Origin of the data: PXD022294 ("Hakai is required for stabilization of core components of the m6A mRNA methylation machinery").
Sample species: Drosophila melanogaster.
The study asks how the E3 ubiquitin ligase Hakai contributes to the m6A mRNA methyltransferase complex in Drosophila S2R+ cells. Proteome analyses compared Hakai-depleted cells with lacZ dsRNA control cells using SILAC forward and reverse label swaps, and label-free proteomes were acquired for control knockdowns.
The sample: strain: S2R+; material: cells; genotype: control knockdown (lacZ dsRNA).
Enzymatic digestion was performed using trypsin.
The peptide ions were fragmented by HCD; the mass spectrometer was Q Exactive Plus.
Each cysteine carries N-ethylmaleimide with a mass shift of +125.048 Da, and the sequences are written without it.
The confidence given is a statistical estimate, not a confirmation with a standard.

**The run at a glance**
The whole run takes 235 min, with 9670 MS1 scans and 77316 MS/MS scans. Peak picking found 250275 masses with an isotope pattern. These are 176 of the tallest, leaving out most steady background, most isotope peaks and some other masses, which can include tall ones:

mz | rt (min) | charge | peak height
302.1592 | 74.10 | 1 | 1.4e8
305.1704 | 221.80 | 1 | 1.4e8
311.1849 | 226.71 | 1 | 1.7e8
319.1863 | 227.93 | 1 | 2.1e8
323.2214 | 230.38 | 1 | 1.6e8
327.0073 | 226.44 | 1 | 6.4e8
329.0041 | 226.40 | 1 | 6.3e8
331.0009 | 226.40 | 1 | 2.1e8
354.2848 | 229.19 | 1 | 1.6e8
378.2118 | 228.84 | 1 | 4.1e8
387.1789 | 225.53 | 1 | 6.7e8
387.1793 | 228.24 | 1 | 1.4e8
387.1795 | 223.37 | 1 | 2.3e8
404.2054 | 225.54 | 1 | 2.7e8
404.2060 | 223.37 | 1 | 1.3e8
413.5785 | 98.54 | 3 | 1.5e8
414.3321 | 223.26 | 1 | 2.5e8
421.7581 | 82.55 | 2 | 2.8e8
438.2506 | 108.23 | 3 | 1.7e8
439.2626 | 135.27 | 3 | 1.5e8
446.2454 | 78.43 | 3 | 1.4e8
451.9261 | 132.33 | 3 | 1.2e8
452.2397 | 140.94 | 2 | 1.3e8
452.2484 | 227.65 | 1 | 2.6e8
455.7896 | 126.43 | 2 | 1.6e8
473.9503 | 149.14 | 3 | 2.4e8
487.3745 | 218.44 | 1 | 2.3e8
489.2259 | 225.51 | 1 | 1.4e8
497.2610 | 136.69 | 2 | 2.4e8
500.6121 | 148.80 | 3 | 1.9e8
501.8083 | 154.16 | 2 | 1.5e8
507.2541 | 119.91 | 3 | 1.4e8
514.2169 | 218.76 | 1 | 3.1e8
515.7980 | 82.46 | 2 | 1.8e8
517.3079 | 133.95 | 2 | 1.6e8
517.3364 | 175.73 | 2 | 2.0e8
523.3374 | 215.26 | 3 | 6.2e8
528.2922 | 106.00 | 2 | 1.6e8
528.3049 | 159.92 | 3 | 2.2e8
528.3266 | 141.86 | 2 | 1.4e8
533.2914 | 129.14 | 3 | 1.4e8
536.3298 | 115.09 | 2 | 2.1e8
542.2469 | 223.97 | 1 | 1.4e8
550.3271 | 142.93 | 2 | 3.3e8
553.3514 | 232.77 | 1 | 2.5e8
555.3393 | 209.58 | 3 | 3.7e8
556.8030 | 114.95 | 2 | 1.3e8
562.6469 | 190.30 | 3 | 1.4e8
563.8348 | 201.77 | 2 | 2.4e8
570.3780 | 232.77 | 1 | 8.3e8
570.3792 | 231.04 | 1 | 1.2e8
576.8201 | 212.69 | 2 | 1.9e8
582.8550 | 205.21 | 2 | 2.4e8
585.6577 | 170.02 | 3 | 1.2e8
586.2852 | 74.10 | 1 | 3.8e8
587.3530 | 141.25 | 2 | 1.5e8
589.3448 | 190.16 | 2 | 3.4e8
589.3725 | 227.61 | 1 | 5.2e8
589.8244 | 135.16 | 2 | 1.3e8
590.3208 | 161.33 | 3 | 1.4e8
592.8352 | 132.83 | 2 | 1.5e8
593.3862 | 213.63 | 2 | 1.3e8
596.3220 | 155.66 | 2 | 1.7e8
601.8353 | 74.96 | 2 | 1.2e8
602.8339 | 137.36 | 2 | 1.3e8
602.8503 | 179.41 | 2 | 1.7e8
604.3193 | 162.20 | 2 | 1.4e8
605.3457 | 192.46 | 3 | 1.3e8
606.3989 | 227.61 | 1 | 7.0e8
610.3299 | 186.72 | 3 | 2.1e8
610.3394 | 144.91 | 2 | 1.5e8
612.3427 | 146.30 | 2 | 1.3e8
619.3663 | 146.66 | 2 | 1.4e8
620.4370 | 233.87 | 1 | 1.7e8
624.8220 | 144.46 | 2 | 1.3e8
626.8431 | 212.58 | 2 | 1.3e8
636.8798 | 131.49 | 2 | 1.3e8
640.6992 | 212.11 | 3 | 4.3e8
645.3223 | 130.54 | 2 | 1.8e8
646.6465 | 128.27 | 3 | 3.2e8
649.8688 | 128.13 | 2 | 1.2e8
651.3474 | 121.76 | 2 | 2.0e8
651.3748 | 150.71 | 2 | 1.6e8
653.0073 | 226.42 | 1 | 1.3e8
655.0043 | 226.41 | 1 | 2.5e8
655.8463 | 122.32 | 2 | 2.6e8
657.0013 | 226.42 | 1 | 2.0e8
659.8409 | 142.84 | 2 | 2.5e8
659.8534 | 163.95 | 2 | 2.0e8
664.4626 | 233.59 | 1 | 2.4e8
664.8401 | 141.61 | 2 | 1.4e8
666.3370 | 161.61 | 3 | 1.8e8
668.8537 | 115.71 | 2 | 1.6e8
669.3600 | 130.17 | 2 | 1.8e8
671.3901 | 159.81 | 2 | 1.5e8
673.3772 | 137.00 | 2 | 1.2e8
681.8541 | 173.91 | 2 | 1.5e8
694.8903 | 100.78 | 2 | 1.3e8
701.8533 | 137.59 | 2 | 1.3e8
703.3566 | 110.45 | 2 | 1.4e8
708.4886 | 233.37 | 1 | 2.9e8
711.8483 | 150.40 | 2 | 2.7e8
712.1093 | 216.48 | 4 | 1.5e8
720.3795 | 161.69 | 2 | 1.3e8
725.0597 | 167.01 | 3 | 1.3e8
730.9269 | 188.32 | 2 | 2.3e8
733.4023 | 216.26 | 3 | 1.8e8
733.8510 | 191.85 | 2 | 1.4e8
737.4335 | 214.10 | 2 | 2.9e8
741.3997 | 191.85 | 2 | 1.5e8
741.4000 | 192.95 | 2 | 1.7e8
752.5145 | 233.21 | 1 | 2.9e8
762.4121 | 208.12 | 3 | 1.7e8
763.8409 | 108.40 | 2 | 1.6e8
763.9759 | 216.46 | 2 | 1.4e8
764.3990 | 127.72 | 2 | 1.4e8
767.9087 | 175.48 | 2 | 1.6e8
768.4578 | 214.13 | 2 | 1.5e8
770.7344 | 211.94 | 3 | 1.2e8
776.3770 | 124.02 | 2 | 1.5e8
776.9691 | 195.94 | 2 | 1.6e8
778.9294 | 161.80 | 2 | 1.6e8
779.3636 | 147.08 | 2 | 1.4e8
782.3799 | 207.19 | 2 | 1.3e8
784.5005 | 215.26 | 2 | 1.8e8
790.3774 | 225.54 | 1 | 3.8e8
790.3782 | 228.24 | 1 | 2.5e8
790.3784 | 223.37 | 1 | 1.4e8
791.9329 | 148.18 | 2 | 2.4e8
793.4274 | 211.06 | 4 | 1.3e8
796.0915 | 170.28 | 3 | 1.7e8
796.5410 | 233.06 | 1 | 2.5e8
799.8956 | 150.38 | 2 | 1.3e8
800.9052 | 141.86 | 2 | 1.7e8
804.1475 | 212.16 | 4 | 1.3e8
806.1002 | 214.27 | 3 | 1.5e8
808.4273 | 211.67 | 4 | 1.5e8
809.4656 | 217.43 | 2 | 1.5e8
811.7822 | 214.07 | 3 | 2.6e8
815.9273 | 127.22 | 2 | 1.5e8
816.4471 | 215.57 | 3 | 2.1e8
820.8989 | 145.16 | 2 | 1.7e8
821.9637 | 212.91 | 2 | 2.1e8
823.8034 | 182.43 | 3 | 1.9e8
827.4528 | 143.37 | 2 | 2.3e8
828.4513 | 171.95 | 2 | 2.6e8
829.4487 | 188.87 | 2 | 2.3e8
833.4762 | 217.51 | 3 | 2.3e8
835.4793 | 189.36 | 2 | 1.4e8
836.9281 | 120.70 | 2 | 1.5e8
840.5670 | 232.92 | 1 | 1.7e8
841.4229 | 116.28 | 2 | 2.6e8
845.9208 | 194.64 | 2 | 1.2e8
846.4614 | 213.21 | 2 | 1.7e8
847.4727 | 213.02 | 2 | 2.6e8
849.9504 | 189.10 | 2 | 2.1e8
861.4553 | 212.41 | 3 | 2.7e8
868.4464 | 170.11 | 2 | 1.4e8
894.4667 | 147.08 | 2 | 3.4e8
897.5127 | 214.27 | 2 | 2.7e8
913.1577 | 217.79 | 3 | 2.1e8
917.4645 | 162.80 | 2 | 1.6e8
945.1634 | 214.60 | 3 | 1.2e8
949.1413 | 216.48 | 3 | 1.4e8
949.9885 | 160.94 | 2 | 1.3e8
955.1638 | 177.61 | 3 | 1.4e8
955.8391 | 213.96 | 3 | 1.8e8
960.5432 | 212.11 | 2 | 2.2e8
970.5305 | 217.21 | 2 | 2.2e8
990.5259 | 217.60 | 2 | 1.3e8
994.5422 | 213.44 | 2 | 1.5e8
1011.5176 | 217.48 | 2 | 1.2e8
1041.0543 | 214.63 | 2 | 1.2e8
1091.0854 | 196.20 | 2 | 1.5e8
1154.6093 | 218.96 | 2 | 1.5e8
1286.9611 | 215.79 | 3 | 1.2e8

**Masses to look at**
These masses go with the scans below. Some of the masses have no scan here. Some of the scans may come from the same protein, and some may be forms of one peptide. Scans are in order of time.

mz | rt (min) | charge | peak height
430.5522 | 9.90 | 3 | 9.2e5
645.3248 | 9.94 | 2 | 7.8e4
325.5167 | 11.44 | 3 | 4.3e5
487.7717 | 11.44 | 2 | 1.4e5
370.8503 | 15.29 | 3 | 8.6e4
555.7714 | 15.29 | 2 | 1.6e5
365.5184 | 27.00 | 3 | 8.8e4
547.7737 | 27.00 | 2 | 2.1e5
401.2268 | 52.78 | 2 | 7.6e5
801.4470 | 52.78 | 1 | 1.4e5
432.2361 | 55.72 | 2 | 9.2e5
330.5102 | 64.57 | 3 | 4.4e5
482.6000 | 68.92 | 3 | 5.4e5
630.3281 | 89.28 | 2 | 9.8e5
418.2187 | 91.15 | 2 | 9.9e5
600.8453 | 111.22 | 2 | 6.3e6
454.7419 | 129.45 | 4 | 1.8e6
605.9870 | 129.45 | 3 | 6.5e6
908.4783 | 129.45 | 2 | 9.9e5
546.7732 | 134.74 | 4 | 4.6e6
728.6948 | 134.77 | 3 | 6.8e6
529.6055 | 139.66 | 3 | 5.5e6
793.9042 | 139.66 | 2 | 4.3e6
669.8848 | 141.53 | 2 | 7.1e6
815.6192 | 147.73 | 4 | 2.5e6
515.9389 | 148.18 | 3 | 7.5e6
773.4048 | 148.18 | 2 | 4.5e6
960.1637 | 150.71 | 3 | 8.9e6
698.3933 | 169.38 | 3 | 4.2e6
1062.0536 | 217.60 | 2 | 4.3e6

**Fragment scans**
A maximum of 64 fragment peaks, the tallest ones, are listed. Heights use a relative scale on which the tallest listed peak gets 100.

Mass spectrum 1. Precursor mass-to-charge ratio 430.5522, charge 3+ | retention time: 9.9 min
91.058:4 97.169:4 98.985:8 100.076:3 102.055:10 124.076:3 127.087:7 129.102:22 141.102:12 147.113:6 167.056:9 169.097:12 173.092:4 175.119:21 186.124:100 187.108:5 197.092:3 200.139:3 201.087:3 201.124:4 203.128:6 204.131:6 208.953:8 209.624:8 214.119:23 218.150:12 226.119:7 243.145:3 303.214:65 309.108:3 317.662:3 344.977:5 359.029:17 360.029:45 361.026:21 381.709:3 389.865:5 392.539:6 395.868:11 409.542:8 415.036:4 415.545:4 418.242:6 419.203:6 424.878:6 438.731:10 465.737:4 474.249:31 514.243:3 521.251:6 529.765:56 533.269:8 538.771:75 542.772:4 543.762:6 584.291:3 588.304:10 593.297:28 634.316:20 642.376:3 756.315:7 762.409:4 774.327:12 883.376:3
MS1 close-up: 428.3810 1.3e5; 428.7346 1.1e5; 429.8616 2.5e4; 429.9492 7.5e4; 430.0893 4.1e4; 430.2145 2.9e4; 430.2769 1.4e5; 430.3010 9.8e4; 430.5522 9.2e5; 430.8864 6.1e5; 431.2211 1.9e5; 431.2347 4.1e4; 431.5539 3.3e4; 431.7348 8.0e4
Peptide call: NVEANKTDDKR
Probability: 0.99
From: RNA polymerase-associated protein Rtf1 (Rtf1, Q9W261)
What each peak is: 186.124 [a(2)] | 538.771 [y(9)²⁺] | 303.214 [y(2)] | 529.765 [y(9)-H2O²⁺] | 474.249 [y(8)²⁺] | 214.119 [b(2)] | 175.119 [y(1)] | 634.316 [y(5)] | 102.055 [imm. E] | 438.731 [y(7)²⁺] | 588.304 [y(10)²⁺] | 209.624 [y(3)²⁺] | 533.269 [y(4)] | 424.878 [precursor-NH3³⁺] | 392.539 [y(10)³⁺] | 418.242 [y(3)] | 465.737 [y(8)-NH3²⁺] | 762.409 [y(6)] | 173.092 [EA-CO internal] | 317.662 [y(5)²⁺] | 197.092 [b(2)-NH3] | 201.087 [EA internal] | 243.145 [NK internal] | 381.709 [y(6)²⁺]

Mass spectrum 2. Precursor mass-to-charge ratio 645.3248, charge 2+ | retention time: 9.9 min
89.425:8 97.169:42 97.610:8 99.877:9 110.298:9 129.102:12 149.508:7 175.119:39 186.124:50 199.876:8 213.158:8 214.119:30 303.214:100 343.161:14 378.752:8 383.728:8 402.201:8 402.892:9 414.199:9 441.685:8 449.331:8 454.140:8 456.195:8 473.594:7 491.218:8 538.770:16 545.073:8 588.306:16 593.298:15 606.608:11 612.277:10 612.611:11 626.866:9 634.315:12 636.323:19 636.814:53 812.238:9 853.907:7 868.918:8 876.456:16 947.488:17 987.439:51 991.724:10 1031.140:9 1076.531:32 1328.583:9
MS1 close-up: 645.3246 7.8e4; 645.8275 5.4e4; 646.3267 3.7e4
The same neutral mass as scan 1, in a different charge state and at about the same time. Recurring here: that scan's b(2), y(1), y(2), y(5), y(9)²⁺ and y(10)²⁺.
Peptide call: NVEANKTDDKR
Probability: 0.99
From: RNA polymerase-associated protein Rtf1 (Rtf1, Q9W261)
What each peak is: 303.214 [y(2)] | 636.814 [precursor-NH3²⁺] | 987.439 [b(9)] | 186.124 [a(2)] | 175.119 [y(1)] | 1076.531 [y(9)] | 214.119 [b(2)] | 636.323 [precursor-H2O²⁺] | 947.488 [y(8)] | 876.456 [y(7)] | 538.770 [y(9)²⁺] | 588.306 [y(10)²⁺] | 343.161 [b(3)] | 634.315 [y(5)] | 414.199 [b(4)]

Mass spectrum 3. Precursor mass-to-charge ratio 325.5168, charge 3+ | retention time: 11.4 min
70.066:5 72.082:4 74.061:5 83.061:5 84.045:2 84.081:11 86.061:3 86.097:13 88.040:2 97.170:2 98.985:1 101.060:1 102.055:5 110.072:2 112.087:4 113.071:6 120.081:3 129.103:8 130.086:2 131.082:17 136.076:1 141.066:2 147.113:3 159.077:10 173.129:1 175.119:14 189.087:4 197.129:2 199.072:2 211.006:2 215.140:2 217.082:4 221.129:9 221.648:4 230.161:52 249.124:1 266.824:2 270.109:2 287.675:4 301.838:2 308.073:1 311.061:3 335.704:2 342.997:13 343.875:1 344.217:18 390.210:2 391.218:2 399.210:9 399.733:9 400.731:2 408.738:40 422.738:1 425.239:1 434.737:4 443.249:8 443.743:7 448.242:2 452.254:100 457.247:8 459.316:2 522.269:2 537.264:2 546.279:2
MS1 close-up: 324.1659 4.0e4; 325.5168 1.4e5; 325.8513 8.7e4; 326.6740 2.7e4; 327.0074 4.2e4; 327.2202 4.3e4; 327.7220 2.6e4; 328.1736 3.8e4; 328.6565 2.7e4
Peptide call: ASELDKRR
Probability: 0.99
From: RNA polymerase-associated protein Rtf1 (Rtf1, Q9W261)
What each peak is: 452.254 [y(7)²⁺] | 230.161 [y(3)²⁺] | 408.738 [y(6)²⁺] | 344.217 [y(5)²⁺] | 131.082 [a(2)] | 175.119 [y(1)] | 86.097 [imm. L/I] | 84.081 [imm. K-NH3] | 159.077 [b(2)] | 399.733 [y(6)-H2O²⁺] | 443.249 [y(7)-H2O²⁺] | 443.743 [y(7)-NH3²⁺] | 102.055 [imm. E] | 217.082 [SE internal] | 221.648 [y(3)-NH3²⁺] | 287.675 [y(4)²⁺] | 112.087 [imm. R-NH3] | 189.087 [SE-CO internal] | 84.045 [imm. E-H2O] | 301.838 [y(7)³⁺] | 270.109 [b(3)-H2O] | 88.040 [imm. D] | 199.072 [SE-H2O internal] | 459.316 [y(3)] | 335.704 [y(5)-NH3²⁺] | 141.066 [b(2)-H2O]

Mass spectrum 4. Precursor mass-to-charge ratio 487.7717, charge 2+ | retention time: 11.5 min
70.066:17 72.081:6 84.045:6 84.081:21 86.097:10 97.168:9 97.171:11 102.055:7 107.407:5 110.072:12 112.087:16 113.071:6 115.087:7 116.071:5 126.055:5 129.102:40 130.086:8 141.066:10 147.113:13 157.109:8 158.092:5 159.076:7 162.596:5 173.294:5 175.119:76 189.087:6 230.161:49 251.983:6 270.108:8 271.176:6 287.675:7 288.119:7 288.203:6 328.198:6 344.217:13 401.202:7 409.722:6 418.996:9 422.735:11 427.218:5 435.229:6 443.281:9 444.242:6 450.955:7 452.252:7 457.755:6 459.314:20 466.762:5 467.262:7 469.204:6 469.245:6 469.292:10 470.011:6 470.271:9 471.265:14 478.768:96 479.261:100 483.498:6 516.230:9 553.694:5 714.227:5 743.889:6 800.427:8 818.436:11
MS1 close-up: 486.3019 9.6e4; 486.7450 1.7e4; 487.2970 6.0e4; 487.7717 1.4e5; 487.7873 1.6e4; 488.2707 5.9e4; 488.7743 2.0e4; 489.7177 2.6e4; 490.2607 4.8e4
Same neutral mass as scan 3, at another charge and at about the same time. Shared peaks include scan 3's b(2), y(1), y(3), y(4)²⁺, y(5)²⁺ and y(7)²⁺.
Peptide call: ASELDKRR
Probability: 0.99
From: RNA polymerase-associated protein Rtf1 (Rtf1, Q9W261)
What each peak is: 479.261 [precursor-NH3²⁺] | 478.768 [precursor-H2O²⁺] | 175.119 [y(1)] | 84.081 [imm. K-NH3] | 459.314 [y(3)] | 112.087 [imm. R-NH3] | 344.217 [y(5)²⁺] | 86.097 [imm. L/I] | 141.066 [b(2)-H2O] | 516.230 [b(5)] | 800.427 [b(7)] | 270.108 [b(3)-H2O] | 157.109 [y(1)-H2O] | 452.252 [y(7)²⁺] | 401.202 [b(4)] | 288.119 [b(3)] | 159.076 [b(2)] | 287.675 [y(4)²⁺] | 102.055 [imm. E] | 84.045 [imm. E-H2O] | 158.092 [y(1)-NH3]

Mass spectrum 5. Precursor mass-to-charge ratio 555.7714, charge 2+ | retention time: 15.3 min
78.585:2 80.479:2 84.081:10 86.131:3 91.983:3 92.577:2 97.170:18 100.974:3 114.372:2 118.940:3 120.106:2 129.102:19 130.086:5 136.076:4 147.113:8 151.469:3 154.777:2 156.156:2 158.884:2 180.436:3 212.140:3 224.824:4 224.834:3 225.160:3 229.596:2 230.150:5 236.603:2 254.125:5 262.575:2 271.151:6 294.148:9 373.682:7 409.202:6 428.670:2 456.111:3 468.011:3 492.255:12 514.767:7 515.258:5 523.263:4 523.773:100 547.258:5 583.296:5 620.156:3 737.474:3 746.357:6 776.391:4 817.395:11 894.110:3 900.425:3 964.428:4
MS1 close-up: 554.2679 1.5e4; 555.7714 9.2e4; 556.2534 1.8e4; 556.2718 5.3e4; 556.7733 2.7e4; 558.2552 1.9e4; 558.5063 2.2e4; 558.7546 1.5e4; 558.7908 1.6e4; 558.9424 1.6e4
Peptide call: NRPTNYAM[Oxidation]K
Probability: 0.99
From: RNA polymerase-associated protein Rtf1 (Rtf1, Q9W261)
What each peak is: 523.773 [precursor-CH4SO²⁺] | 129.102 [y(1)-H2O] | 817.395 [b(7)] | 84.081 [imm. K-NH3] | 294.148 [y(2)] | 147.113 [y(1)] | 373.682 [b(6)²⁺] | 271.151 [b(2)] | 409.202 [b(7)²⁺] | 746.357 [b(6)] | 254.125 [b(2)-NH3] | 130.086 [y(1)-NH3] | 547.258 [precursor-NH3²⁺] | 583.296 [b(5)] | 230.150 [y(2)-CH4SO] | 136.076 [imm. Y] | 964.428 [b(8)] | 776.391 [y(7)-CH4SO]

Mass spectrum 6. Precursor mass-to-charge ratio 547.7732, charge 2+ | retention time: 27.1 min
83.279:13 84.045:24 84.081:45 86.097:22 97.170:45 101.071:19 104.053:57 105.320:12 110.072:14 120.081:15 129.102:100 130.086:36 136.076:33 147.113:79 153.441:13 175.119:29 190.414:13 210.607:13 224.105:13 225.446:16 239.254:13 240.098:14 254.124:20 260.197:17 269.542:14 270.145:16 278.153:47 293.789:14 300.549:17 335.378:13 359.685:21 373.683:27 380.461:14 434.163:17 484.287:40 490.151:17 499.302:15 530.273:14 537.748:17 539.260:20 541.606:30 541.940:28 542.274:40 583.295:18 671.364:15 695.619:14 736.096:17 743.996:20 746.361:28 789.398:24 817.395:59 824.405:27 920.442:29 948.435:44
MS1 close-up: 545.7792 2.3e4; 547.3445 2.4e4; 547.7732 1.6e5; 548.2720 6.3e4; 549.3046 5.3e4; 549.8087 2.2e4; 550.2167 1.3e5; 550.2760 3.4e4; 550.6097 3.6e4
Relative to scan 5, this peptide measures about 16.00 Da lighter. The peaks in common include scan 5's b(5), b(6), b(6)²⁺, b(7) and y(1). Moved by the same mass: that scan's b(8) to 948.435, y(2) to 278.153.
Peptide call: NRPTNYAMK
Probability: 0.98
From: RNA polymerase-associated protein Rtf1 (Rtf1, Q9W261)
What each peak is: 129.102 [y(1)-H2O] | 147.113 [y(1)] | 817.395 [b(7)] | 104.053 [imm. M] | 278.153 [y(2)] | 84.081 [imm. K-NH3] | 948.435 [b(8)] | 130.086 [y(1)-NH3] | 136.076 [imm. Y] | 920.442 [a(8)] | 746.361 [b(6)] | 373.683 [b(6)²⁺] | 824.405 [y(7)] | 789.398 [a(7)] | 539.260 [precursor-NH3²⁺] | 254.124 [b(2)-NH3] | 583.295 [b(5)]

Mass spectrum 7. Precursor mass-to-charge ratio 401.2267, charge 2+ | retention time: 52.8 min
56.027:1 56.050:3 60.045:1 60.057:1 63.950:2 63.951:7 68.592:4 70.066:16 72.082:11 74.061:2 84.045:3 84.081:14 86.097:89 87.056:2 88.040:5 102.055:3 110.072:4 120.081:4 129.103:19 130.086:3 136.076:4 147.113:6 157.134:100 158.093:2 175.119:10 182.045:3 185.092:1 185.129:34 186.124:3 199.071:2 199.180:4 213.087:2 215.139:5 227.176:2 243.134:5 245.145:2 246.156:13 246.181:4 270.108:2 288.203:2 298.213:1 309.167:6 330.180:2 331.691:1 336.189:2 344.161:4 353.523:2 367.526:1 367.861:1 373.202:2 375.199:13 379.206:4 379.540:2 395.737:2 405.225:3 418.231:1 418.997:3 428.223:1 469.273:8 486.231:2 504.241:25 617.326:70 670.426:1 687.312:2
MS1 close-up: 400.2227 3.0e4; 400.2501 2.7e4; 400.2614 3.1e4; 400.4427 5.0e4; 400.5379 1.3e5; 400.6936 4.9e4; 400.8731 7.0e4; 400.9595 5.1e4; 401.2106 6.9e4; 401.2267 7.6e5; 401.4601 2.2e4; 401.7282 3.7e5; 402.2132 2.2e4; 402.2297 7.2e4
Peptide call: AILEEAR
Probability: 0.95
From: RNA polymerase-associated protein Rtf1 (Rtf1, Q9W261)
What each peak is: 157.134 [a(2)] | 86.097 [imm. L/I] | 617.326 [y(5)] | 185.129 [b(2)] | 504.241 [y(4)] | 246.156 [y(2)] | 375.199 [y(3)] | 175.119 [y(1)] | 309.167 [y(5)²⁺] | 243.134 [LE internal] | 215.139 [LE-CO internal] | 199.180 [IL-CO internal] | 102.055 [imm. E] | 84.045 [imm. E-H2O] | 227.176 [IL internal] | 158.093 [y(1)-NH3] | 486.231 [y(4)-H2O] | 298.213 [b(3)]

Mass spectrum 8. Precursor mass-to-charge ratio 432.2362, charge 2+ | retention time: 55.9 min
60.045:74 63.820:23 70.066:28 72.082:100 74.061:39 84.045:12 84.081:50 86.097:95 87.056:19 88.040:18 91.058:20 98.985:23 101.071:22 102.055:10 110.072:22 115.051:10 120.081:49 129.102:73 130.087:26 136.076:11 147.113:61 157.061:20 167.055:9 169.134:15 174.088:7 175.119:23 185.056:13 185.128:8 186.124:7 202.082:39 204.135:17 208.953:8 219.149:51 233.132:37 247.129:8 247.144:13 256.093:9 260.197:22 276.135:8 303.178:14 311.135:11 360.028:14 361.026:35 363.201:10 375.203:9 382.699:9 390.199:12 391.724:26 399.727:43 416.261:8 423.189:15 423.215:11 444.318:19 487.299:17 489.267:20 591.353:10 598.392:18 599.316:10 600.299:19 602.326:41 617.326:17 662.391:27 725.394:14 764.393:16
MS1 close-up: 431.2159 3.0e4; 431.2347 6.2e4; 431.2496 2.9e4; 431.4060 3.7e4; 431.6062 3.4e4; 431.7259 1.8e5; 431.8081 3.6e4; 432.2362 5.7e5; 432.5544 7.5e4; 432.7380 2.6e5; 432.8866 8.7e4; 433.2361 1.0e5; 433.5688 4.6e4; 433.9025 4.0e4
Peptide call: SNAM[Oxidation]ALLK
Probability: 0.90
From: RNA polymerase-associated protein Rtf1 (Rtf1, Q9W261)
What each peak is: 86.097 [imm. L/I] | 60.045 [a(1)] | 129.102 [y(1)-H2O] | 147.113 [y(1)] | 84.081 [imm. K-NH3] | 202.082 [b(2)] | 662.391 [y(6)] | 130.087 [y(1)-NH3] | 260.197 [y(2)] | 87.056 [imm. N] | 444.318 [y(4)] | 598.392 [y(6)-CH4SO] | 185.056 [b(2)-NH3] | 591.353 [y(5)] | 256.093 [b(3)-NH3] | 174.088 [a(2)]
Likely interfering peptide: VFQVGEGK, charge 2, m/z 432.23; its peaks: 204.135 [y(2)] | 247.144 [b(2)] | 375.203 [b(3)] | 390.199 [y(4)] | 489.267 [y(5)] | 617.326 [y(6)] | 764.393 [y(7)]

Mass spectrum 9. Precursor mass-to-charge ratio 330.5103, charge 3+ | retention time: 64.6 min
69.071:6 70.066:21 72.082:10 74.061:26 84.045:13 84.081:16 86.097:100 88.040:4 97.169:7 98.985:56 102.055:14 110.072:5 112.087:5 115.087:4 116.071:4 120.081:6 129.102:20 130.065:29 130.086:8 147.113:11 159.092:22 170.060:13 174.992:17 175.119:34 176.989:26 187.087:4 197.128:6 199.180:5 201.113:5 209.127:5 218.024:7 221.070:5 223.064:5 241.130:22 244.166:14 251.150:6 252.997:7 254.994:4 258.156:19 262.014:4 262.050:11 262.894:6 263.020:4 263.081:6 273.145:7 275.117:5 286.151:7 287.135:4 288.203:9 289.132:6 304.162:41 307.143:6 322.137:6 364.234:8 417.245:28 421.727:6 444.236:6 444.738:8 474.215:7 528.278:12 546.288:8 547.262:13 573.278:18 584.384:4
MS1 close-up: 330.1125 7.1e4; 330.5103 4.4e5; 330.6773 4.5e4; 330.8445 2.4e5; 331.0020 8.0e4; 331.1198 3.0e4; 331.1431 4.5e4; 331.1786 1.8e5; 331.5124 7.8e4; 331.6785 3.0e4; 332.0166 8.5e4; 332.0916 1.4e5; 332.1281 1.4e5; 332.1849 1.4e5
Peptide call: TRWEIER
Probability: 0.99
From: RNA polymerase-associated protein Rtf1 (Rtf1, Q9W261)
What each peak is: 86.097 [imm. L/I] | 304.162 [y(2)] | 175.119 [y(1)] | 417.245 [y(3)] | 74.061 [a(1)] | 159.092 [imm. W] | 241.130 [b(2)-NH3] | 258.156 [b(2)] | 573.278 [b(4)] | 102.055 [imm. E] | 84.045 [imm. E-H2O] | 528.278 [y(4)-H2O] | 444.738 [y(6)²⁺] | 546.288 [y(4)] | 286.151 [y(2)-H2O] | 444.236 [b(3)] | 112.087 [imm. R-NH3] | 209.127 [y(3)²⁺] | 287.135 [y(2)-NH3]

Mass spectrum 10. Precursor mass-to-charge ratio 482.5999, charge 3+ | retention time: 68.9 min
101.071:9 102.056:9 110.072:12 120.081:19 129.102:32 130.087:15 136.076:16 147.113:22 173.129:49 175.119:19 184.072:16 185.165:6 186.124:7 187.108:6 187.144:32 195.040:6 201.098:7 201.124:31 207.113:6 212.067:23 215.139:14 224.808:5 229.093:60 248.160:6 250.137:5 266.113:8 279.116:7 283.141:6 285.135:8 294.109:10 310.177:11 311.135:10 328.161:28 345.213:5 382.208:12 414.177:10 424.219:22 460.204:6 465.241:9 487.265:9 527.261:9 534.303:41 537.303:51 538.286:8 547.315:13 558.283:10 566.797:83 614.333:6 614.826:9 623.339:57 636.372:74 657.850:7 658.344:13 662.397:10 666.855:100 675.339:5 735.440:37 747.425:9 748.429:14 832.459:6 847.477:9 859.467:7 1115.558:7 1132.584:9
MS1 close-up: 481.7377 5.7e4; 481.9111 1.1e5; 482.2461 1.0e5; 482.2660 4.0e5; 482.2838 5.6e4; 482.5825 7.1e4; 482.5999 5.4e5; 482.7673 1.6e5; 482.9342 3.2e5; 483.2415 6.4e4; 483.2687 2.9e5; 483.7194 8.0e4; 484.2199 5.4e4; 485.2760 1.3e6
Peptide call: ISIGNNGQKPVYR
Probability: 0.99
From: RNA polymerase-associated protein Rtf1 (Rtf1, Q9W261)
What each peak is: 666.855 [y(12)²⁺] | 566.797 [y(10)²⁺] | 229.093 [NN internal] | 623.339 [y(11)²⁺] | 173.129 [a(2)] | 534.303 [y(4)] | 201.124 [b(2)] | 175.119 [y(1)] | 136.076 [imm. Y] | 658.344 [y(12)-NH3²⁺] | 558.283 [y(10)-NH3²⁺] | 662.397 [y(5)] | 101.071 [imm. Q] | 1132.584 [y(10)] | 614.826 [y(11)-NH3²⁺] | 847.477 [y(7)] | 538.286 [y(9)²⁺] | 657.850 [y(12)-H2O²⁺] | 1115.558 [y(10)-NH3] | 201.098 [NN-CO internal]

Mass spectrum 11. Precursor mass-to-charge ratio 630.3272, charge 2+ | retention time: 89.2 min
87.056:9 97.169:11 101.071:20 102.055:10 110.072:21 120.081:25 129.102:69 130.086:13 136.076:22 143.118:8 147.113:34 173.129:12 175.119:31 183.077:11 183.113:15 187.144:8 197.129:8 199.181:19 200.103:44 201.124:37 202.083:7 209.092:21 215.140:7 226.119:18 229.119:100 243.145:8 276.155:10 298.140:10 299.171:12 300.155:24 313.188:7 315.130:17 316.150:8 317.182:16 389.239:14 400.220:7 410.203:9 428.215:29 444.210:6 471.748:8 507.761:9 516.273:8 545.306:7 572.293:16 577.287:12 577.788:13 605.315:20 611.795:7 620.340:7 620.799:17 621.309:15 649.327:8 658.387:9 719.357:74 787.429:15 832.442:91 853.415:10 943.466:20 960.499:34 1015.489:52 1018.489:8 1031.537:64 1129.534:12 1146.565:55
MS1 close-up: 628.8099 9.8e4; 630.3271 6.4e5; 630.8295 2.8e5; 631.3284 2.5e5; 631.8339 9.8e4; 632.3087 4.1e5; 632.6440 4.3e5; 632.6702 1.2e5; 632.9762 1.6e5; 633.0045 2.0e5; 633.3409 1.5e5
Peptide call: IDAQINSELEK
Probability: 0.99
From: Protein MEMO1 (dMEMO, Q9VG04)
What each peak is: 229.119 [b(2)] | 832.442 [y(7)] | 719.357 [y(6)] | 129.102 [y(1)-H2O] | 1031.537 [y(9)] | 1146.565 [y(10)] | 200.103 [AQ internal] | 201.124 [a(2)] | 960.499 [y(8)] | 147.113 [y(1)] | 428.215 [b(4)] | 300.155 [b(3)] | 101.071 [imm. Q] | 605.315 [y(5)] | 943.466 [y(8)-NH3] | 315.130 [DAQ internal] | 389.239 [y(3)] | 130.086 [y(1)-NH3] | 1129.534 [y(10)-NH3] | 276.155 [y(2)] | 102.055 [imm. E] | 87.056 [imm. N] | 410.203 [b(4)-H2O] | 507.761 [y(9)-NH3²⁺] | 516.273 [y(9)²⁺] | 471.748 [y(8)-H2O²⁺] | 202.083 [NS internal] | 400.220 [a(4)] | 313.188 [AQI internal] | 444.210 [INSE internal]

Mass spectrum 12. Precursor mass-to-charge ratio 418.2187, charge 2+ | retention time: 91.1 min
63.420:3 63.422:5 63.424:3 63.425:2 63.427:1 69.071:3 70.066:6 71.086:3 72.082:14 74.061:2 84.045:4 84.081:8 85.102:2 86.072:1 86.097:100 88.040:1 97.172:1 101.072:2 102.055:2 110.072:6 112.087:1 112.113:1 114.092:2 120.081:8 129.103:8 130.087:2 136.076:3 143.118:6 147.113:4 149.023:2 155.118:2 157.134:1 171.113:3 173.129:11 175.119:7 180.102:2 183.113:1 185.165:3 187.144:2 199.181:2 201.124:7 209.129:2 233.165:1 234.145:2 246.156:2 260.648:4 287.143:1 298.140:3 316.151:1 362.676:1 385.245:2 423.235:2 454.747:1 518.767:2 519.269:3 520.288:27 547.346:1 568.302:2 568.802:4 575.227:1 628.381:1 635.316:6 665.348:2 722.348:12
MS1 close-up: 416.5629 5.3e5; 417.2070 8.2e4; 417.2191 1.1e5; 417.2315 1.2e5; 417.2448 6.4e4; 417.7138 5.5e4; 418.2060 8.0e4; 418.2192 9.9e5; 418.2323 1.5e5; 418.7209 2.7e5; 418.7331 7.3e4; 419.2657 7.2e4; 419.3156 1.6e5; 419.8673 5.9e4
Peptide call: ISDPFTR
Probability: 0.98
From: RNA polymerase-associated protein Rtf1 (Rtf1, Q9W261)
What each peak is: 86.097 [imm. L/I] | 520.288 [y(4)] | 722.348 [y(6)] | 173.129 [a(2)] | 120.081 [imm. F] | 201.124 [b(2)] | 175.119 [y(1)] | 635.316 [y(5)] | 70.066 [imm. P] | 260.648 [y(4)²⁺] | 298.140 [b(3)-H2O] | 74.061 [imm. T] | 423.235 [y(3)] | 316.151 [b(3)] | 112.087 [imm. R-NH3] | 183.113 [b(2)-H2O] | 88.040 [imm. D]

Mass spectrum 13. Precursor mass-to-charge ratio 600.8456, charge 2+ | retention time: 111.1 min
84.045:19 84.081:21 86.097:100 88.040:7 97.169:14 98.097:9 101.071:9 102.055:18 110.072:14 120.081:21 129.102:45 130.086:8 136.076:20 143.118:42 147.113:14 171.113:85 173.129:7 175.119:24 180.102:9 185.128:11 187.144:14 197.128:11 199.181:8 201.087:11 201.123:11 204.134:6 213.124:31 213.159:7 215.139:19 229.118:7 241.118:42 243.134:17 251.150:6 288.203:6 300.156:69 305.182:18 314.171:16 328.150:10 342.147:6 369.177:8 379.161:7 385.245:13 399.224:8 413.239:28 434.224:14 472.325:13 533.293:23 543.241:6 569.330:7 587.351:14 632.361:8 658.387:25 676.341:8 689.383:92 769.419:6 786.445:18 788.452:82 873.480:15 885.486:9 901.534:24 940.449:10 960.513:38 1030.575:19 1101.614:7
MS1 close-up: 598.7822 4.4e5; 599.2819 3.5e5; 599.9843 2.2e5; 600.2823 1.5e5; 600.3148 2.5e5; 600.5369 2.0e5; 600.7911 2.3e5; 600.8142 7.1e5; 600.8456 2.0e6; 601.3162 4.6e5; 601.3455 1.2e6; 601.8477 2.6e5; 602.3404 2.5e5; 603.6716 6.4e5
Peptide call: VAEIVGVVETGK
Probability: 0.99
From: RNA polymerase-associated protein Rtf1 (Rtf1, Q9W261)
What each peak is: 86.097 [imm. L/I] | 689.383 [y(7)] | 171.113 [b(2)] | 788.452 [y(8)] | 300.156 [b(3)] | 129.102 [y(1)-H2O] | 143.118 [a(2)] | 413.239 [b(4)] | 901.534 [y(9)] | 533.293 [y(5)] | 84.081 [imm. K-NH3] | 1030.575 [y(10)] | 84.045 [imm. E-H2O] | 215.139 [EI-CO internal] | 305.182 [y(3)] | 102.055 [imm. E] | 243.134 [EI internal] | 314.171 [AEI internal] | 434.224 [y(4)] | 147.113 [y(1)] | 385.245 [a(4)] | 201.123 [VE-CO internal] | 201.087 [AE internal] | 632.361 [y(6)] | 399.224 [EIVG internal] | 130.086 [y(1)-NH3] | 1101.614 [y(11)] | 229.118 [VE internal] | 569.330 [b(6)] | 213.159 [IV internal] | 204.134 [y(2)]

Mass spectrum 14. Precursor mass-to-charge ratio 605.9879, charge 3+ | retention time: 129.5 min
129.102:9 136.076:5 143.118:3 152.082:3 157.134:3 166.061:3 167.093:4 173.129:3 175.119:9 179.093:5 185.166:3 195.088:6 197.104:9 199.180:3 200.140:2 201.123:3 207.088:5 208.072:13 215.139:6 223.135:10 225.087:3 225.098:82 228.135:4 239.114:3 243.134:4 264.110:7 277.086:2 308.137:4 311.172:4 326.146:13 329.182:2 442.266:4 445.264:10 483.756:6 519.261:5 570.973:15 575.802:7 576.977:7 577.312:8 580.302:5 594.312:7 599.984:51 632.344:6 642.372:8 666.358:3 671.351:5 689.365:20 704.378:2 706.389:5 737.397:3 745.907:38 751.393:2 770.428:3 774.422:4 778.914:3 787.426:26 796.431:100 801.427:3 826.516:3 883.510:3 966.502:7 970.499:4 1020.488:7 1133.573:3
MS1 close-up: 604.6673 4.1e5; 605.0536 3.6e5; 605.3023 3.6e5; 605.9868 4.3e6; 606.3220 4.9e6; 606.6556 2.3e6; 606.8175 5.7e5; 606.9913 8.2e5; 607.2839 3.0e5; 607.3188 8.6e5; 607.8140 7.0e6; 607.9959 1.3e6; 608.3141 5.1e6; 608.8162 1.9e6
Peptide call: SHTLNLISYINDRNR
Probability: 0.99
From: RNA polymerase-associated protein Rtf1 (Rtf1, Q9W261)
What each peak is: 796.431 [y(13)²⁺] | 225.098 [b(2)] | 599.984 [precursor-H2O³⁺] | 745.907 [y(12)²⁺] | 689.365 [y(11)²⁺] | 326.146 [b(3)] | 223.135 [y(3)²⁺] | 445.264 [y(3)] | 175.119 [y(1)] | 197.104 [a(2)] | 577.312 [y(14)³⁺ M+1] | 1020.488 [y(8)-NH3] | 575.802 [y(9)²⁺] | 576.977 [y(14)³⁺] | 632.344 [y(10)²⁺] | 215.139 [TL internal] | 136.076 [imm. Y] | 519.261 [y(8)²⁺] | 207.088 [b(2)-H2O] | 228.135 [LN internal] | 442.266 [TLNL internal] | 311.172 [TLN-H2O internal] | 308.137 [b(3)-H2O] | 1133.573 [y(9)-NH3] | 239.114 [HT internal] | 737.397 [y(12)-NH3²⁺] | 201.123 [IS internal] | 666.358 [b(6)] | 173.129 [IS-CO internal] | 200.140 [LN-CO internal] | 329.182 [TLN internal]

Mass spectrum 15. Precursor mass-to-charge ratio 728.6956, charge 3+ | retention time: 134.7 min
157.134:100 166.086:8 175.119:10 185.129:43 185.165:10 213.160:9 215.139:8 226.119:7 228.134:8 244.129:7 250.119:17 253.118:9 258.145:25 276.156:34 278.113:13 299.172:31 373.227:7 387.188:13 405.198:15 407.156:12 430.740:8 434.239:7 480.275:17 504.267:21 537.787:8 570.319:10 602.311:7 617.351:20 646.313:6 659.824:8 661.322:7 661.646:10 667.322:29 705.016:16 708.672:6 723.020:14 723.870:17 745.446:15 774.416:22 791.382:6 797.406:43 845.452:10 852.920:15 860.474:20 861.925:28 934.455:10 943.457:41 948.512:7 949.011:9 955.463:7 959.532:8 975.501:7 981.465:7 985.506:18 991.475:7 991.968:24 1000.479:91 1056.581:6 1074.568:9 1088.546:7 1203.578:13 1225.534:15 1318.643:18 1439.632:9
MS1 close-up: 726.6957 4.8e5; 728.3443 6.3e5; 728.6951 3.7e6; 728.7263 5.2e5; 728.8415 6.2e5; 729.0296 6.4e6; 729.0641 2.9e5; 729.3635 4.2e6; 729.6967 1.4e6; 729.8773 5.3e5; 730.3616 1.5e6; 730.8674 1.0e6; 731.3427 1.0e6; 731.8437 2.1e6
Peptide call: ALNYEFKDEDVDKIVEEK
Probability: 0.99
From: RNA polymerase-associated protein Rtf1 (Rtf1, Q9W261)
What each peak is: 157.134 [a(2)] | 1000.479 [y(16)²⁺] | 185.129 [b(2)] | 797.406 [y(13)²⁺] | 943.457 [y(15)²⁺] | 276.156 [y(2)] | 299.172 [b(3)] | 667.322 [y(16)³⁺] | 861.925 [y(14)²⁺] | 258.145 [y(2)-H2O] | 991.968 [y(16)-NH3²⁺] | 504.267 [y(4)] | 617.351 [y(5)] | 860.474 [y(7)] | 1318.643 [y(11)] | 250.119 [NY-CO internal] | 723.870 [y(12)²⁺] | 480.275 [y(8)²⁺] | 705.016 [y(17)³⁺] | 405.198 [y(3)] | 745.446 [y(6)] | 1225.534 [b(10)] | 852.920 [y(14)-H2O²⁺] | 723.020 [precursor-NH3³⁺] | 387.188 [y(3)-H2O] | 278.113 [NY internal] | 407.156 [NYE internal] | 185.165 [IV-CO internal] | 934.455 [y(15)-H2O²⁺] | 1439.632 [b(12)] | 1074.568 [y(9)] | 213.160 [IV internal] | 659.824 [y(11)²⁺] | 537.787 [y(9)²⁺] | 430.740 [y(7)²⁺] | 228.134 [LN internal] | 981.465 [b(8)] | 602.311 [y(10)²⁺] | 373.227 [y(6)²⁺] | 991.475 [y(16)-H2O²⁺] | 244.129 [KD internal]

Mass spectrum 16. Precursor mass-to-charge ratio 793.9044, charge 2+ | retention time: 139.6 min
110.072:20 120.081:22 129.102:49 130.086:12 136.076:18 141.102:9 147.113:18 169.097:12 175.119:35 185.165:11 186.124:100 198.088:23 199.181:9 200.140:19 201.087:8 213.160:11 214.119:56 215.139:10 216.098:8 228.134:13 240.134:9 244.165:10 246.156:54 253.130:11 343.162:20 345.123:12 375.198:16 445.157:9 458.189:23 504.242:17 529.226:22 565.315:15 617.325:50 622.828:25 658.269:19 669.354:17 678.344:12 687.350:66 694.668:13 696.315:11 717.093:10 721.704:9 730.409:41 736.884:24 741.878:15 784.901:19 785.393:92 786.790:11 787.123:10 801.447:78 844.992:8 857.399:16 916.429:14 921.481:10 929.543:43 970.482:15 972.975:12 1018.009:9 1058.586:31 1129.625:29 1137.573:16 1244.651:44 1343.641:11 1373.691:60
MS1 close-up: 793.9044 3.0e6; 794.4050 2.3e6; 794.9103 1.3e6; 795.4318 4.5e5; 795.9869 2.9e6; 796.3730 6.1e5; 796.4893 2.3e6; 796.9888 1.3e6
Compared with scan 7, this peptide measures about 785.36 Da heavier. Shared peaks include scan 7's y(1), y(2), y(3), y(4) and y(5). Shifted by that mass: scan 7's b(2) to 970.482 (b(9) here).
Peptide call: NVEDAEKAILEEAR
Probability: 0.99
From: RNA polymerase-associated protein Rtf1 (Rtf1, Q9W261)
What each peak is: 186.124 [a(2)] | 785.393 [precursor-NH3²⁺] | 801.447 [y(7)] | 687.350 [y(12)²⁺] | 1373.691 [y(12)] | 214.119 [b(2)] | 246.156 [y(2)] | 617.325 [y(5)] | 1244.651 [y(11)] | 929.543 [y(8)] | 730.409 [y(6)] | 175.119 [y(1)] | 1058.586 [y(9)] | 1129.625 [y(10)] | 622.828 [y(11)²⁺] | 736.884 [y(13)²⁺] | 458.189 [b(4)] | 529.226 [b(5)] | 343.162 [b(3)] | 658.269 [b(6)] | 200.140 [KA internal] | 784.901 [precursor-H2O²⁺] | 504.242 [y(4)] | 857.399 [b(8)] | 375.198 [y(3)] | 970.482 [b(9)] | 565.315 [y(10)²⁺] | 678.344 [y(12)-H2O²⁺] | 445.157 [EDAE internal] | 201.087 [AE internal]

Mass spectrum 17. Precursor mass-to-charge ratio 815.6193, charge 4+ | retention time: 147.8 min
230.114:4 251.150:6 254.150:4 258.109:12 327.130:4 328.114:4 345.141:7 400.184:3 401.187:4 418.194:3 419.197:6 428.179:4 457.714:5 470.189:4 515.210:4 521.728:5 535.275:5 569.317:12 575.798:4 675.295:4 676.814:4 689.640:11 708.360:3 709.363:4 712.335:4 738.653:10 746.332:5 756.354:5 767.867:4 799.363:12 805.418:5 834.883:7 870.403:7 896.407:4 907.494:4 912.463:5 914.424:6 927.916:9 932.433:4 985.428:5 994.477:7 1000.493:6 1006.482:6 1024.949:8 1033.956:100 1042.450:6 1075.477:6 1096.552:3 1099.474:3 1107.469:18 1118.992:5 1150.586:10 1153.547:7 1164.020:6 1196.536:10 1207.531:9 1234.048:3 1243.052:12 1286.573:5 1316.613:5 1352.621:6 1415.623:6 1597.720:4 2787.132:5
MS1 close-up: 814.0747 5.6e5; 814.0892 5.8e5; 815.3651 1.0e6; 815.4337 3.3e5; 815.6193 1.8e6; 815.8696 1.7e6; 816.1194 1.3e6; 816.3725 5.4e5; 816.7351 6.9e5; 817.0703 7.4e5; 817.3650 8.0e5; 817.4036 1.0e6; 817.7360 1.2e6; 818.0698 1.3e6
Peptide call: DAASTSAAVASIM[Oxidation]PDDAASSAGVSDYFDHKER isolated at M+1
Probability: 0.99
From: RNA polymerase-associated protein Rtf1 (Rtf1, Q9W261)
What each peak is: 1033.956 [y(19)²⁺] | 1107.469 [y(20)²⁺] | 258.109 [b(3)] | 569.317 [y(4)] | 799.363 [y(14)²⁺] | 1243.052 [y(23)²⁺] | 689.640 [y(19)³⁺] | 1196.536 [y(9)] | 738.653 [y(20)³⁺] | 1207.531 [y(22)²⁺] | 927.916 [y(17)²⁺] | 1024.949 [y(19)-H2O²⁺] | 345.141 [b(4)] | 994.477 [y(7)] | 870.403 [y(16)²⁺] | 834.883 [y(15)²⁺] | 419.197 [ASIM[Oxidation] internal] | 1164.020 [y(21)²⁺] | 914.424 [b(11)-H2O] | 1352.621 [y(11)] | 1075.477 [y(20)-CH4SO²⁺] | 756.354 [b(9)-H2O] | 985.428 [y(18)²⁺] | 327.130 [b(4)-H2O] | 675.295 [b(8)] | 428.179 [b(5)-H2O] | 676.814 [y(11)²⁺] | 328.114 [PDD internal] | 932.433 [b(11)] | 515.210 [b(6)-H2O] | 712.335 [y(12)²⁺] | 230.114 [a(3)] | 470.189 [PDDAA internal] | 1597.720 [y(14)] | 1234.048 [y(23)-H2O²⁺]

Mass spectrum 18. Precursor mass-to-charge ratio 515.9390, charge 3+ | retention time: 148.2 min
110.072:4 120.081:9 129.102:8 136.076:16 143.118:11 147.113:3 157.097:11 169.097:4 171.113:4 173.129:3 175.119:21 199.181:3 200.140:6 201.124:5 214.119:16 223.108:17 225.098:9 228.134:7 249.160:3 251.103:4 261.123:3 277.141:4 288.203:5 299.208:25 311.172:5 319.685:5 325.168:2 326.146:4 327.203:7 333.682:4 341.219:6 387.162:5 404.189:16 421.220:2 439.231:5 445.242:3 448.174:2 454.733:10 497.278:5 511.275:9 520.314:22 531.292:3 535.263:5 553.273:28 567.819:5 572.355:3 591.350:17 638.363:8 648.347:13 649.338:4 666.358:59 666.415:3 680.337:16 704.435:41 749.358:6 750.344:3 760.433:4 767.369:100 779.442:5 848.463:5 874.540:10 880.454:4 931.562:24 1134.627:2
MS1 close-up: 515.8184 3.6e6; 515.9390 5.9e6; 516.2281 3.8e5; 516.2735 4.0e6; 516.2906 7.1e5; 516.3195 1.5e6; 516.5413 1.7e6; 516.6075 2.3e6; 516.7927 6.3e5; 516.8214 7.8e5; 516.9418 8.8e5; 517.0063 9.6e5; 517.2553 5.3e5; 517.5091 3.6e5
Relative to scan 14, the neutral mass is about 270.15 Da lighter. The peaks in common include that scan's b(2), b(3), b(6) and y(1).
Peptide call: SHTLNLISYINDR
Probability: 0.99
From: RNA polymerase-associated protein Rtf1 (Rtf1, Q9W261)
What each peak is: 767.369 [y(6)] | 666.358 [b(6)] | 553.273 [b(5)] | 175.119 [y(1)] | 223.108 [SY-CO internal] | 404.189 [y(3)] | 136.076 [imm. Y] | 680.337 [y(5)] | 648.347 [b(6)-H2O] | 225.098 [b(2)] | 638.363 [a(6)] | 228.134 [LN internal] | 341.219 [LNL internal] | 749.358 [y(6)-H2O] | 200.140 [LN-CO internal] | 201.124 [IS internal] | 439.231 [b(4)] | 535.263 [b(5)-H2O] | 779.442 [b(7)] | 387.162 [y(3)-NH3] | 848.463 [b(8)-H2O] | 880.454 [y(7)] | 110.072 [imm. H] | 333.682 [b(6)²⁺] | 326.146 [b(3)] | 251.103 [SY internal] | 649.338 [b(6)-NH3] | 277.141 [b(5)²⁺] | 173.129 [IS-CO internal] | 750.344 [y(6)-NH3] | 325.168 [b(6)-NH3²⁺] | 421.220 [b(4)-H2O]
Likely interfering peptide: VGGILAPYLK, charge 2, m/z 515.82; its peaks: 147.113 [y(1)] | 157.097 [b(2)] | 214.119 [b(3)] | 327.203 [b(4)] | 520.314 [y(4)] | 591.350 [y(5)] | 704.435 [y(6)] | 874.540 [y(8)] | 931.562 [y(9)]

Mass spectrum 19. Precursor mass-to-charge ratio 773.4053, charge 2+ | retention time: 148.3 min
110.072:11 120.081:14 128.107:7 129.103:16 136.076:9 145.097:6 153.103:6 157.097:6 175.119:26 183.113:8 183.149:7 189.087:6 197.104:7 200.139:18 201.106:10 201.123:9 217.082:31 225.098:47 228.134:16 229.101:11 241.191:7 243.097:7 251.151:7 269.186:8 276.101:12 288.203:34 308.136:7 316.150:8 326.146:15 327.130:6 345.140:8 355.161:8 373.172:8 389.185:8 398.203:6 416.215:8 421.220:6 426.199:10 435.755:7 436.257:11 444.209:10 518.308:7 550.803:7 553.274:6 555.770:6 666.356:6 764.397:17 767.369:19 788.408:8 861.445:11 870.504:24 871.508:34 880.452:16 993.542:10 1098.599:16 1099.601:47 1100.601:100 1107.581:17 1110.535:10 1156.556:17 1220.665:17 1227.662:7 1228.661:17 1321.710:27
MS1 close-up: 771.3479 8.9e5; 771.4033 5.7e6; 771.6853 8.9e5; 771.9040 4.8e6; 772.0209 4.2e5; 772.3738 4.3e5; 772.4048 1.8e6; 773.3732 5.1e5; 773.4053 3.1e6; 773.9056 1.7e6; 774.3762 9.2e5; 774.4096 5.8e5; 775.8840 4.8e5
The same neutral mass as scan 18, at another charge and at about the same time. Shared peaks include scan 18's b(2), b(3), b(5), b(6), y(1), y(6) and y(7).
Peptide call: SHTLNLISYINDR
Probability: 0.99
From: RNA polymerase-associated protein Rtf1 (Rtf1, Q9W261)
What each peak is: 225.098 [b(2)] | 1321.710 [y(11)] | 175.119 [y(1)] | 767.369 [y(6)] | 1107.581 [y(9)] | 764.397 [precursor-H2O²⁺] | 1220.665 [y(10)] | 880.452 [y(7)] | 326.146 [b(3)] | 110.072 [imm. H] | 993.542 [y(8)] | 136.076 [imm. Y] | 197.104 [a(2)] | 308.136 [b(3)-H2O] | 421.220 [b(4)-H2O] | 553.274 [b(5)] | 666.356 [b(6)]

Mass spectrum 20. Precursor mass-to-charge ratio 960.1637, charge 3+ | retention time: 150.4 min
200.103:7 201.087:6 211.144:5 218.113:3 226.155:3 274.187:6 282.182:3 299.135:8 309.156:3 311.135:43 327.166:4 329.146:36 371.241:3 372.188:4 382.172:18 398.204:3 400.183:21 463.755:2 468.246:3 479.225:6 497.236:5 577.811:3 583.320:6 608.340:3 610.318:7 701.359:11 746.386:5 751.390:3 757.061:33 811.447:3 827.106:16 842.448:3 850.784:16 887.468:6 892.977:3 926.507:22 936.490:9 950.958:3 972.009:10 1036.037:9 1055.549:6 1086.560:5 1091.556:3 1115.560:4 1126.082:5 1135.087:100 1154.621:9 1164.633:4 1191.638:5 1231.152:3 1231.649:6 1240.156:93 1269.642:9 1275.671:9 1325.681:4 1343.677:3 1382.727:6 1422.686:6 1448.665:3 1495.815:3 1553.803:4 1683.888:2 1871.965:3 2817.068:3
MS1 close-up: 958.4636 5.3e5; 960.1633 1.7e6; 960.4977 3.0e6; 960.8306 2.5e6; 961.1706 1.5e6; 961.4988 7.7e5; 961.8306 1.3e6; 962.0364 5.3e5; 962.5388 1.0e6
Peptide call: EAQAPLPTQASTSTLLDVEPKPSNEVR
Probability: 0.99
From: RNA polymerase-associated protein Rtf1 (Rtf1, Q9W261)
What each peak is: 1135.087 [y(21)²⁺] | 1240.156 [y(23)²⁺] | 311.135 [b(3)-H2O] | 329.146 [b(3)] | 926.507 [y(8)] | 400.183 [b(4)] | 382.172 [b(4)-H2O] | 850.784 [y(24)³⁺] | 701.359 [y(6)] | 972.009 [y(18)²⁺] | 1275.671 [y(24)²⁺] | 1036.037 [y(19)²⁺] | 1269.642 [y(11)] | 1154.621 [y(10)] | 299.135 [PSN internal] | 200.103 [AQ internal] | 610.318 [b(6)] | 1055.549 [y(9)] | 1382.727 [y(12)] | 274.187 [y(2)] | 1231.649 [y(23)-NH3²⁺] | 201.087 [b(2)] | 479.225 [b(5)-H2O] | 497.236 [b(5)] | 1191.638 [y(22)²⁺] | 211.144 [PL internal] | 1126.082 [y(21)-H2O²⁺] | 1086.560 [y(20)²⁺] | 327.166 [PTQ internal] | 372.188 [a(4)] | 1231.152 [y(23)-H2O²⁺] | 577.811 [y(10)²⁺] | 1495.815 [y(13)] | 309.156 [PTQ-H2O internal] | 892.977 [y(16)²⁺] | 842.448 [y(15)²⁺] | 1871.965 [y(17)] | 282.182 [APL internal] | 608.340 [PLPTQA internal] | 398.204 [PTQA internal] | 226.155 [PK internal] | 811.447 [y(7)-H2O] | 1343.677 [b(26)-H2O²⁺] | 463.755 [y(8)²⁺] | 1683.888 [y(15)]

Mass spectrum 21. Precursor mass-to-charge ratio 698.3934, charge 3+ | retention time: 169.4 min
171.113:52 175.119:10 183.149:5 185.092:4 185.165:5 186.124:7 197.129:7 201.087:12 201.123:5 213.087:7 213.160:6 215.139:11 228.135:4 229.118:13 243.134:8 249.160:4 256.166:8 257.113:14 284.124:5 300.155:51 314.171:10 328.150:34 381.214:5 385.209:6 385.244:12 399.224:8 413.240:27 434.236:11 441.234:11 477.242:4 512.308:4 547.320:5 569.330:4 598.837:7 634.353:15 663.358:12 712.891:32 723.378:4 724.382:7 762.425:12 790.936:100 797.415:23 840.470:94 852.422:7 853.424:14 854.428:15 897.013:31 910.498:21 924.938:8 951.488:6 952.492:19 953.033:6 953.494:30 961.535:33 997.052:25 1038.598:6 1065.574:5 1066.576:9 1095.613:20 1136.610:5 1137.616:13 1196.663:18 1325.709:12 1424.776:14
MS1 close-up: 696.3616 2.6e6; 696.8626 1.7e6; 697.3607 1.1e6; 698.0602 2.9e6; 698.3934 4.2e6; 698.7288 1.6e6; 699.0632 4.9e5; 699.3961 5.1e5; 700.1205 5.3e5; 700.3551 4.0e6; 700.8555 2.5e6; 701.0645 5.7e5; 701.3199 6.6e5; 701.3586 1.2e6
Peptide call: VAEIVGVVETGKIYSLGTTR isolated at M+1
Probability: 0.99
From: RNA polymerase-associated protein Rtf1 (Rtf1, Q9W261)
What each peak is: 790.936 [y(15)²⁺] | 840.470 [y(16)²⁺] | 171.113 [b(2)] | 300.155 [b(3)] | 961.535 [y(18)²⁺] | 712.891 [y(13)²⁺] | 897.013 [y(17)²⁺] | 413.240 [b(4)] | 997.052 [y(19)²⁺] | 797.415 [y(7)] | 910.498 [y(8)] | 1095.613 [y(10)] | 1196.663 [y(11)] | 634.353 [y(6)] | 1424.776 [y(13)] | 229.118 [VE internal] | 1325.709 [y(12)] | 762.425 [y(14)²⁺] | 201.087 [AE internal] | 663.358 [y(12)²⁺] | 385.244 [a(4)] | 434.236 [y(4)] | 215.139 [EI-CO internal] | 314.171 [AEI internal] | 175.119 [y(1)] | 399.224 [EIVG internal] | 256.166 [VGV internal] | 243.134 [EI internal] | 598.837 [y(11)²⁺] | 186.124 [GK internal] | 1038.598 [y(9)] | 385.209 [GVVE internal] | 213.160 [IV internal] | 185.165 [IV-CO internal] | 547.320 [y(5)] | 201.123 [SL internal] | 512.308 [b(5)] | 569.330 [b(6)]

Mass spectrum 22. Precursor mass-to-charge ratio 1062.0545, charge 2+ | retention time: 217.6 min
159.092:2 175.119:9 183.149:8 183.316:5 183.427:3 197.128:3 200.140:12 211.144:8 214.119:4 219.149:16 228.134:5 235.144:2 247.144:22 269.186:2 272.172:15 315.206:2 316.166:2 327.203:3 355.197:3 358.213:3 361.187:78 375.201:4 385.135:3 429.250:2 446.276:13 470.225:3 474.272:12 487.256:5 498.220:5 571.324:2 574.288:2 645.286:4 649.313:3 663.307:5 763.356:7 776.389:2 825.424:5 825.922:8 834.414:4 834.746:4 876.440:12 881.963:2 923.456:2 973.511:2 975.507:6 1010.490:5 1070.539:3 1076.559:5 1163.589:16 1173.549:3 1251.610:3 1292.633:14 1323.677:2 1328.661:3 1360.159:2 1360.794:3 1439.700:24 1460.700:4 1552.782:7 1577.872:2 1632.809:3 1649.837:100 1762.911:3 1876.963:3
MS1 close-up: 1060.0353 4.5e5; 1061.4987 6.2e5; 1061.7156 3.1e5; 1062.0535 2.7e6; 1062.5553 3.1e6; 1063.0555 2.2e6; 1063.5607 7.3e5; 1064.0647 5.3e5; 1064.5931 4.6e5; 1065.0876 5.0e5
Peptide call: FVNLPIFESTVLNCFVR
Probability: 0.99
From: RNA polymerase-associated protein Rtf1 (Rtf1, Q9W261)
What each peak is: 1649.837 [y(13)] | 361.187 [b(3)] | 1439.700 [y(11)] | 247.144 [b(2)] | 1163.589 [y(9)] | 219.149 [a(2)] | 1292.633 [y(10)] | 446.276 [a(4)] | 200.140 [NL-CO internal] | 876.440 [y(6)] | 474.272 [b(4)] | 175.119 [y(1)] | 183.149 [LP-CO internal] | 825.922 [y(13)²⁺ M+1] | 211.144 [LP internal] | 763.356 [y(5)] | 1552.782 [y(12)] | 975.507 [y(7)] | 1076.559 [y(8)] | 825.424 [y(13)²⁺] | 487.256 [PIFE internal] | 228.134 [NL internal] | 214.119 [VN internal] | 1762.911 [y(14)] | 1632.809 [y(13)-NH3] | 358.213 [PIF internal] | 1876.963 [y(15)] | 649.313 [y(4)] | 327.203 [VNL internal] | 881.963 [y(14)²⁺] | 571.324 [b(5)] | 574.288 [PIFES internal]

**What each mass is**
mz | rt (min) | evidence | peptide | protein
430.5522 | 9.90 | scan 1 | NVEANKTDDKR | Rtf1
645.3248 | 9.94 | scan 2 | NVEANKTDDKR | Rtf1
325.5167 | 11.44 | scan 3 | ASELDKRR | Rtf1
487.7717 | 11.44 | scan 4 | ASELDKRR | Rtf1
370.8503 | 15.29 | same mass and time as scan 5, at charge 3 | NRPTNYAM[Oxidation]K | Rtf1
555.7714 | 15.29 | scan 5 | NRPTNYAM[Oxidation]K | Rtf1
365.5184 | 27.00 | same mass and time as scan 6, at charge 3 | NRPTNYAMK | Rtf1
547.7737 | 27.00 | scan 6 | NRPTNYAMK | Rtf1
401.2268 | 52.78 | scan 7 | AILEEAR | Rtf1
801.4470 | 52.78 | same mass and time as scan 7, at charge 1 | AILEEAR | Rtf1
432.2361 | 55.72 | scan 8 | SNAM[Oxidation]ALLK | Rtf1
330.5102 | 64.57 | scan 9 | TRWEIER | Rtf1
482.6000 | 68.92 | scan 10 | ISIGNNGQKPVYR | Rtf1
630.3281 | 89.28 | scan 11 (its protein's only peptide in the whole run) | IDAQINSELEK | dMEMO (rests on one peptide)
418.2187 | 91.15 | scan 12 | ISDPFTR | Rtf1
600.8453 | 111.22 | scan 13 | VAEIVGVVETGK | Rtf1
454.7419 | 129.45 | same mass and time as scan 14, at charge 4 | SHTLNLISYINDRNR | Rtf1
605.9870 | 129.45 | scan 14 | SHTLNLISYINDRNR | Rtf1
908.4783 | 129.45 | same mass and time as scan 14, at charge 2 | SHTLNLISYINDRNR | Rtf1
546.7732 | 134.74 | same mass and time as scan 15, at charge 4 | ALNYEFKDEDVDKIVEEK | Rtf1
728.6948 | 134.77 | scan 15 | ALNYEFKDEDVDKIVEEK | Rtf1
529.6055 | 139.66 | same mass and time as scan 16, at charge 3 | NVEDAEKAILEEAR | Rtf1
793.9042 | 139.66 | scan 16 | NVEDAEKAILEEAR | Rtf1
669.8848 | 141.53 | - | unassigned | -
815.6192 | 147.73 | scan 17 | DAASTSAAVASIM[Oxidation]PDDAASSAGVSDYFDHKER isolated at M+1 | Rtf1
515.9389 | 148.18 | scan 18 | SHTLNLISYINDR | Rtf1
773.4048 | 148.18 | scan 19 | SHTLNLISYINDR | Rtf1
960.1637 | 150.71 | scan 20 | EAQAPLPTQASTSTLLDVEPKPSNEVR | Rtf1
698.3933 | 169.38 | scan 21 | VAEIVGVVETGKIYSLGTTR isolated at M+1 | Rtf1
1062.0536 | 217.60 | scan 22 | FVNLPIFESTVLNCFVR | Rtf1

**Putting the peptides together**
- Scans 1, 2, 3, 4, 5, 6, 7, 8, 9, 10, 12, 13, 14, 15, 16, 17, 18, 19, 20, 21 and 22: 17 peptides of RNA polymerase-associated protein Rtf1 (Rtf1, Q9W261). These scans cover residues 198-204, 242-268, 281-312, 319-337, 447-496, 557-574, 579-587, 621-643, 646-659 and 666-672 of its 775 residues.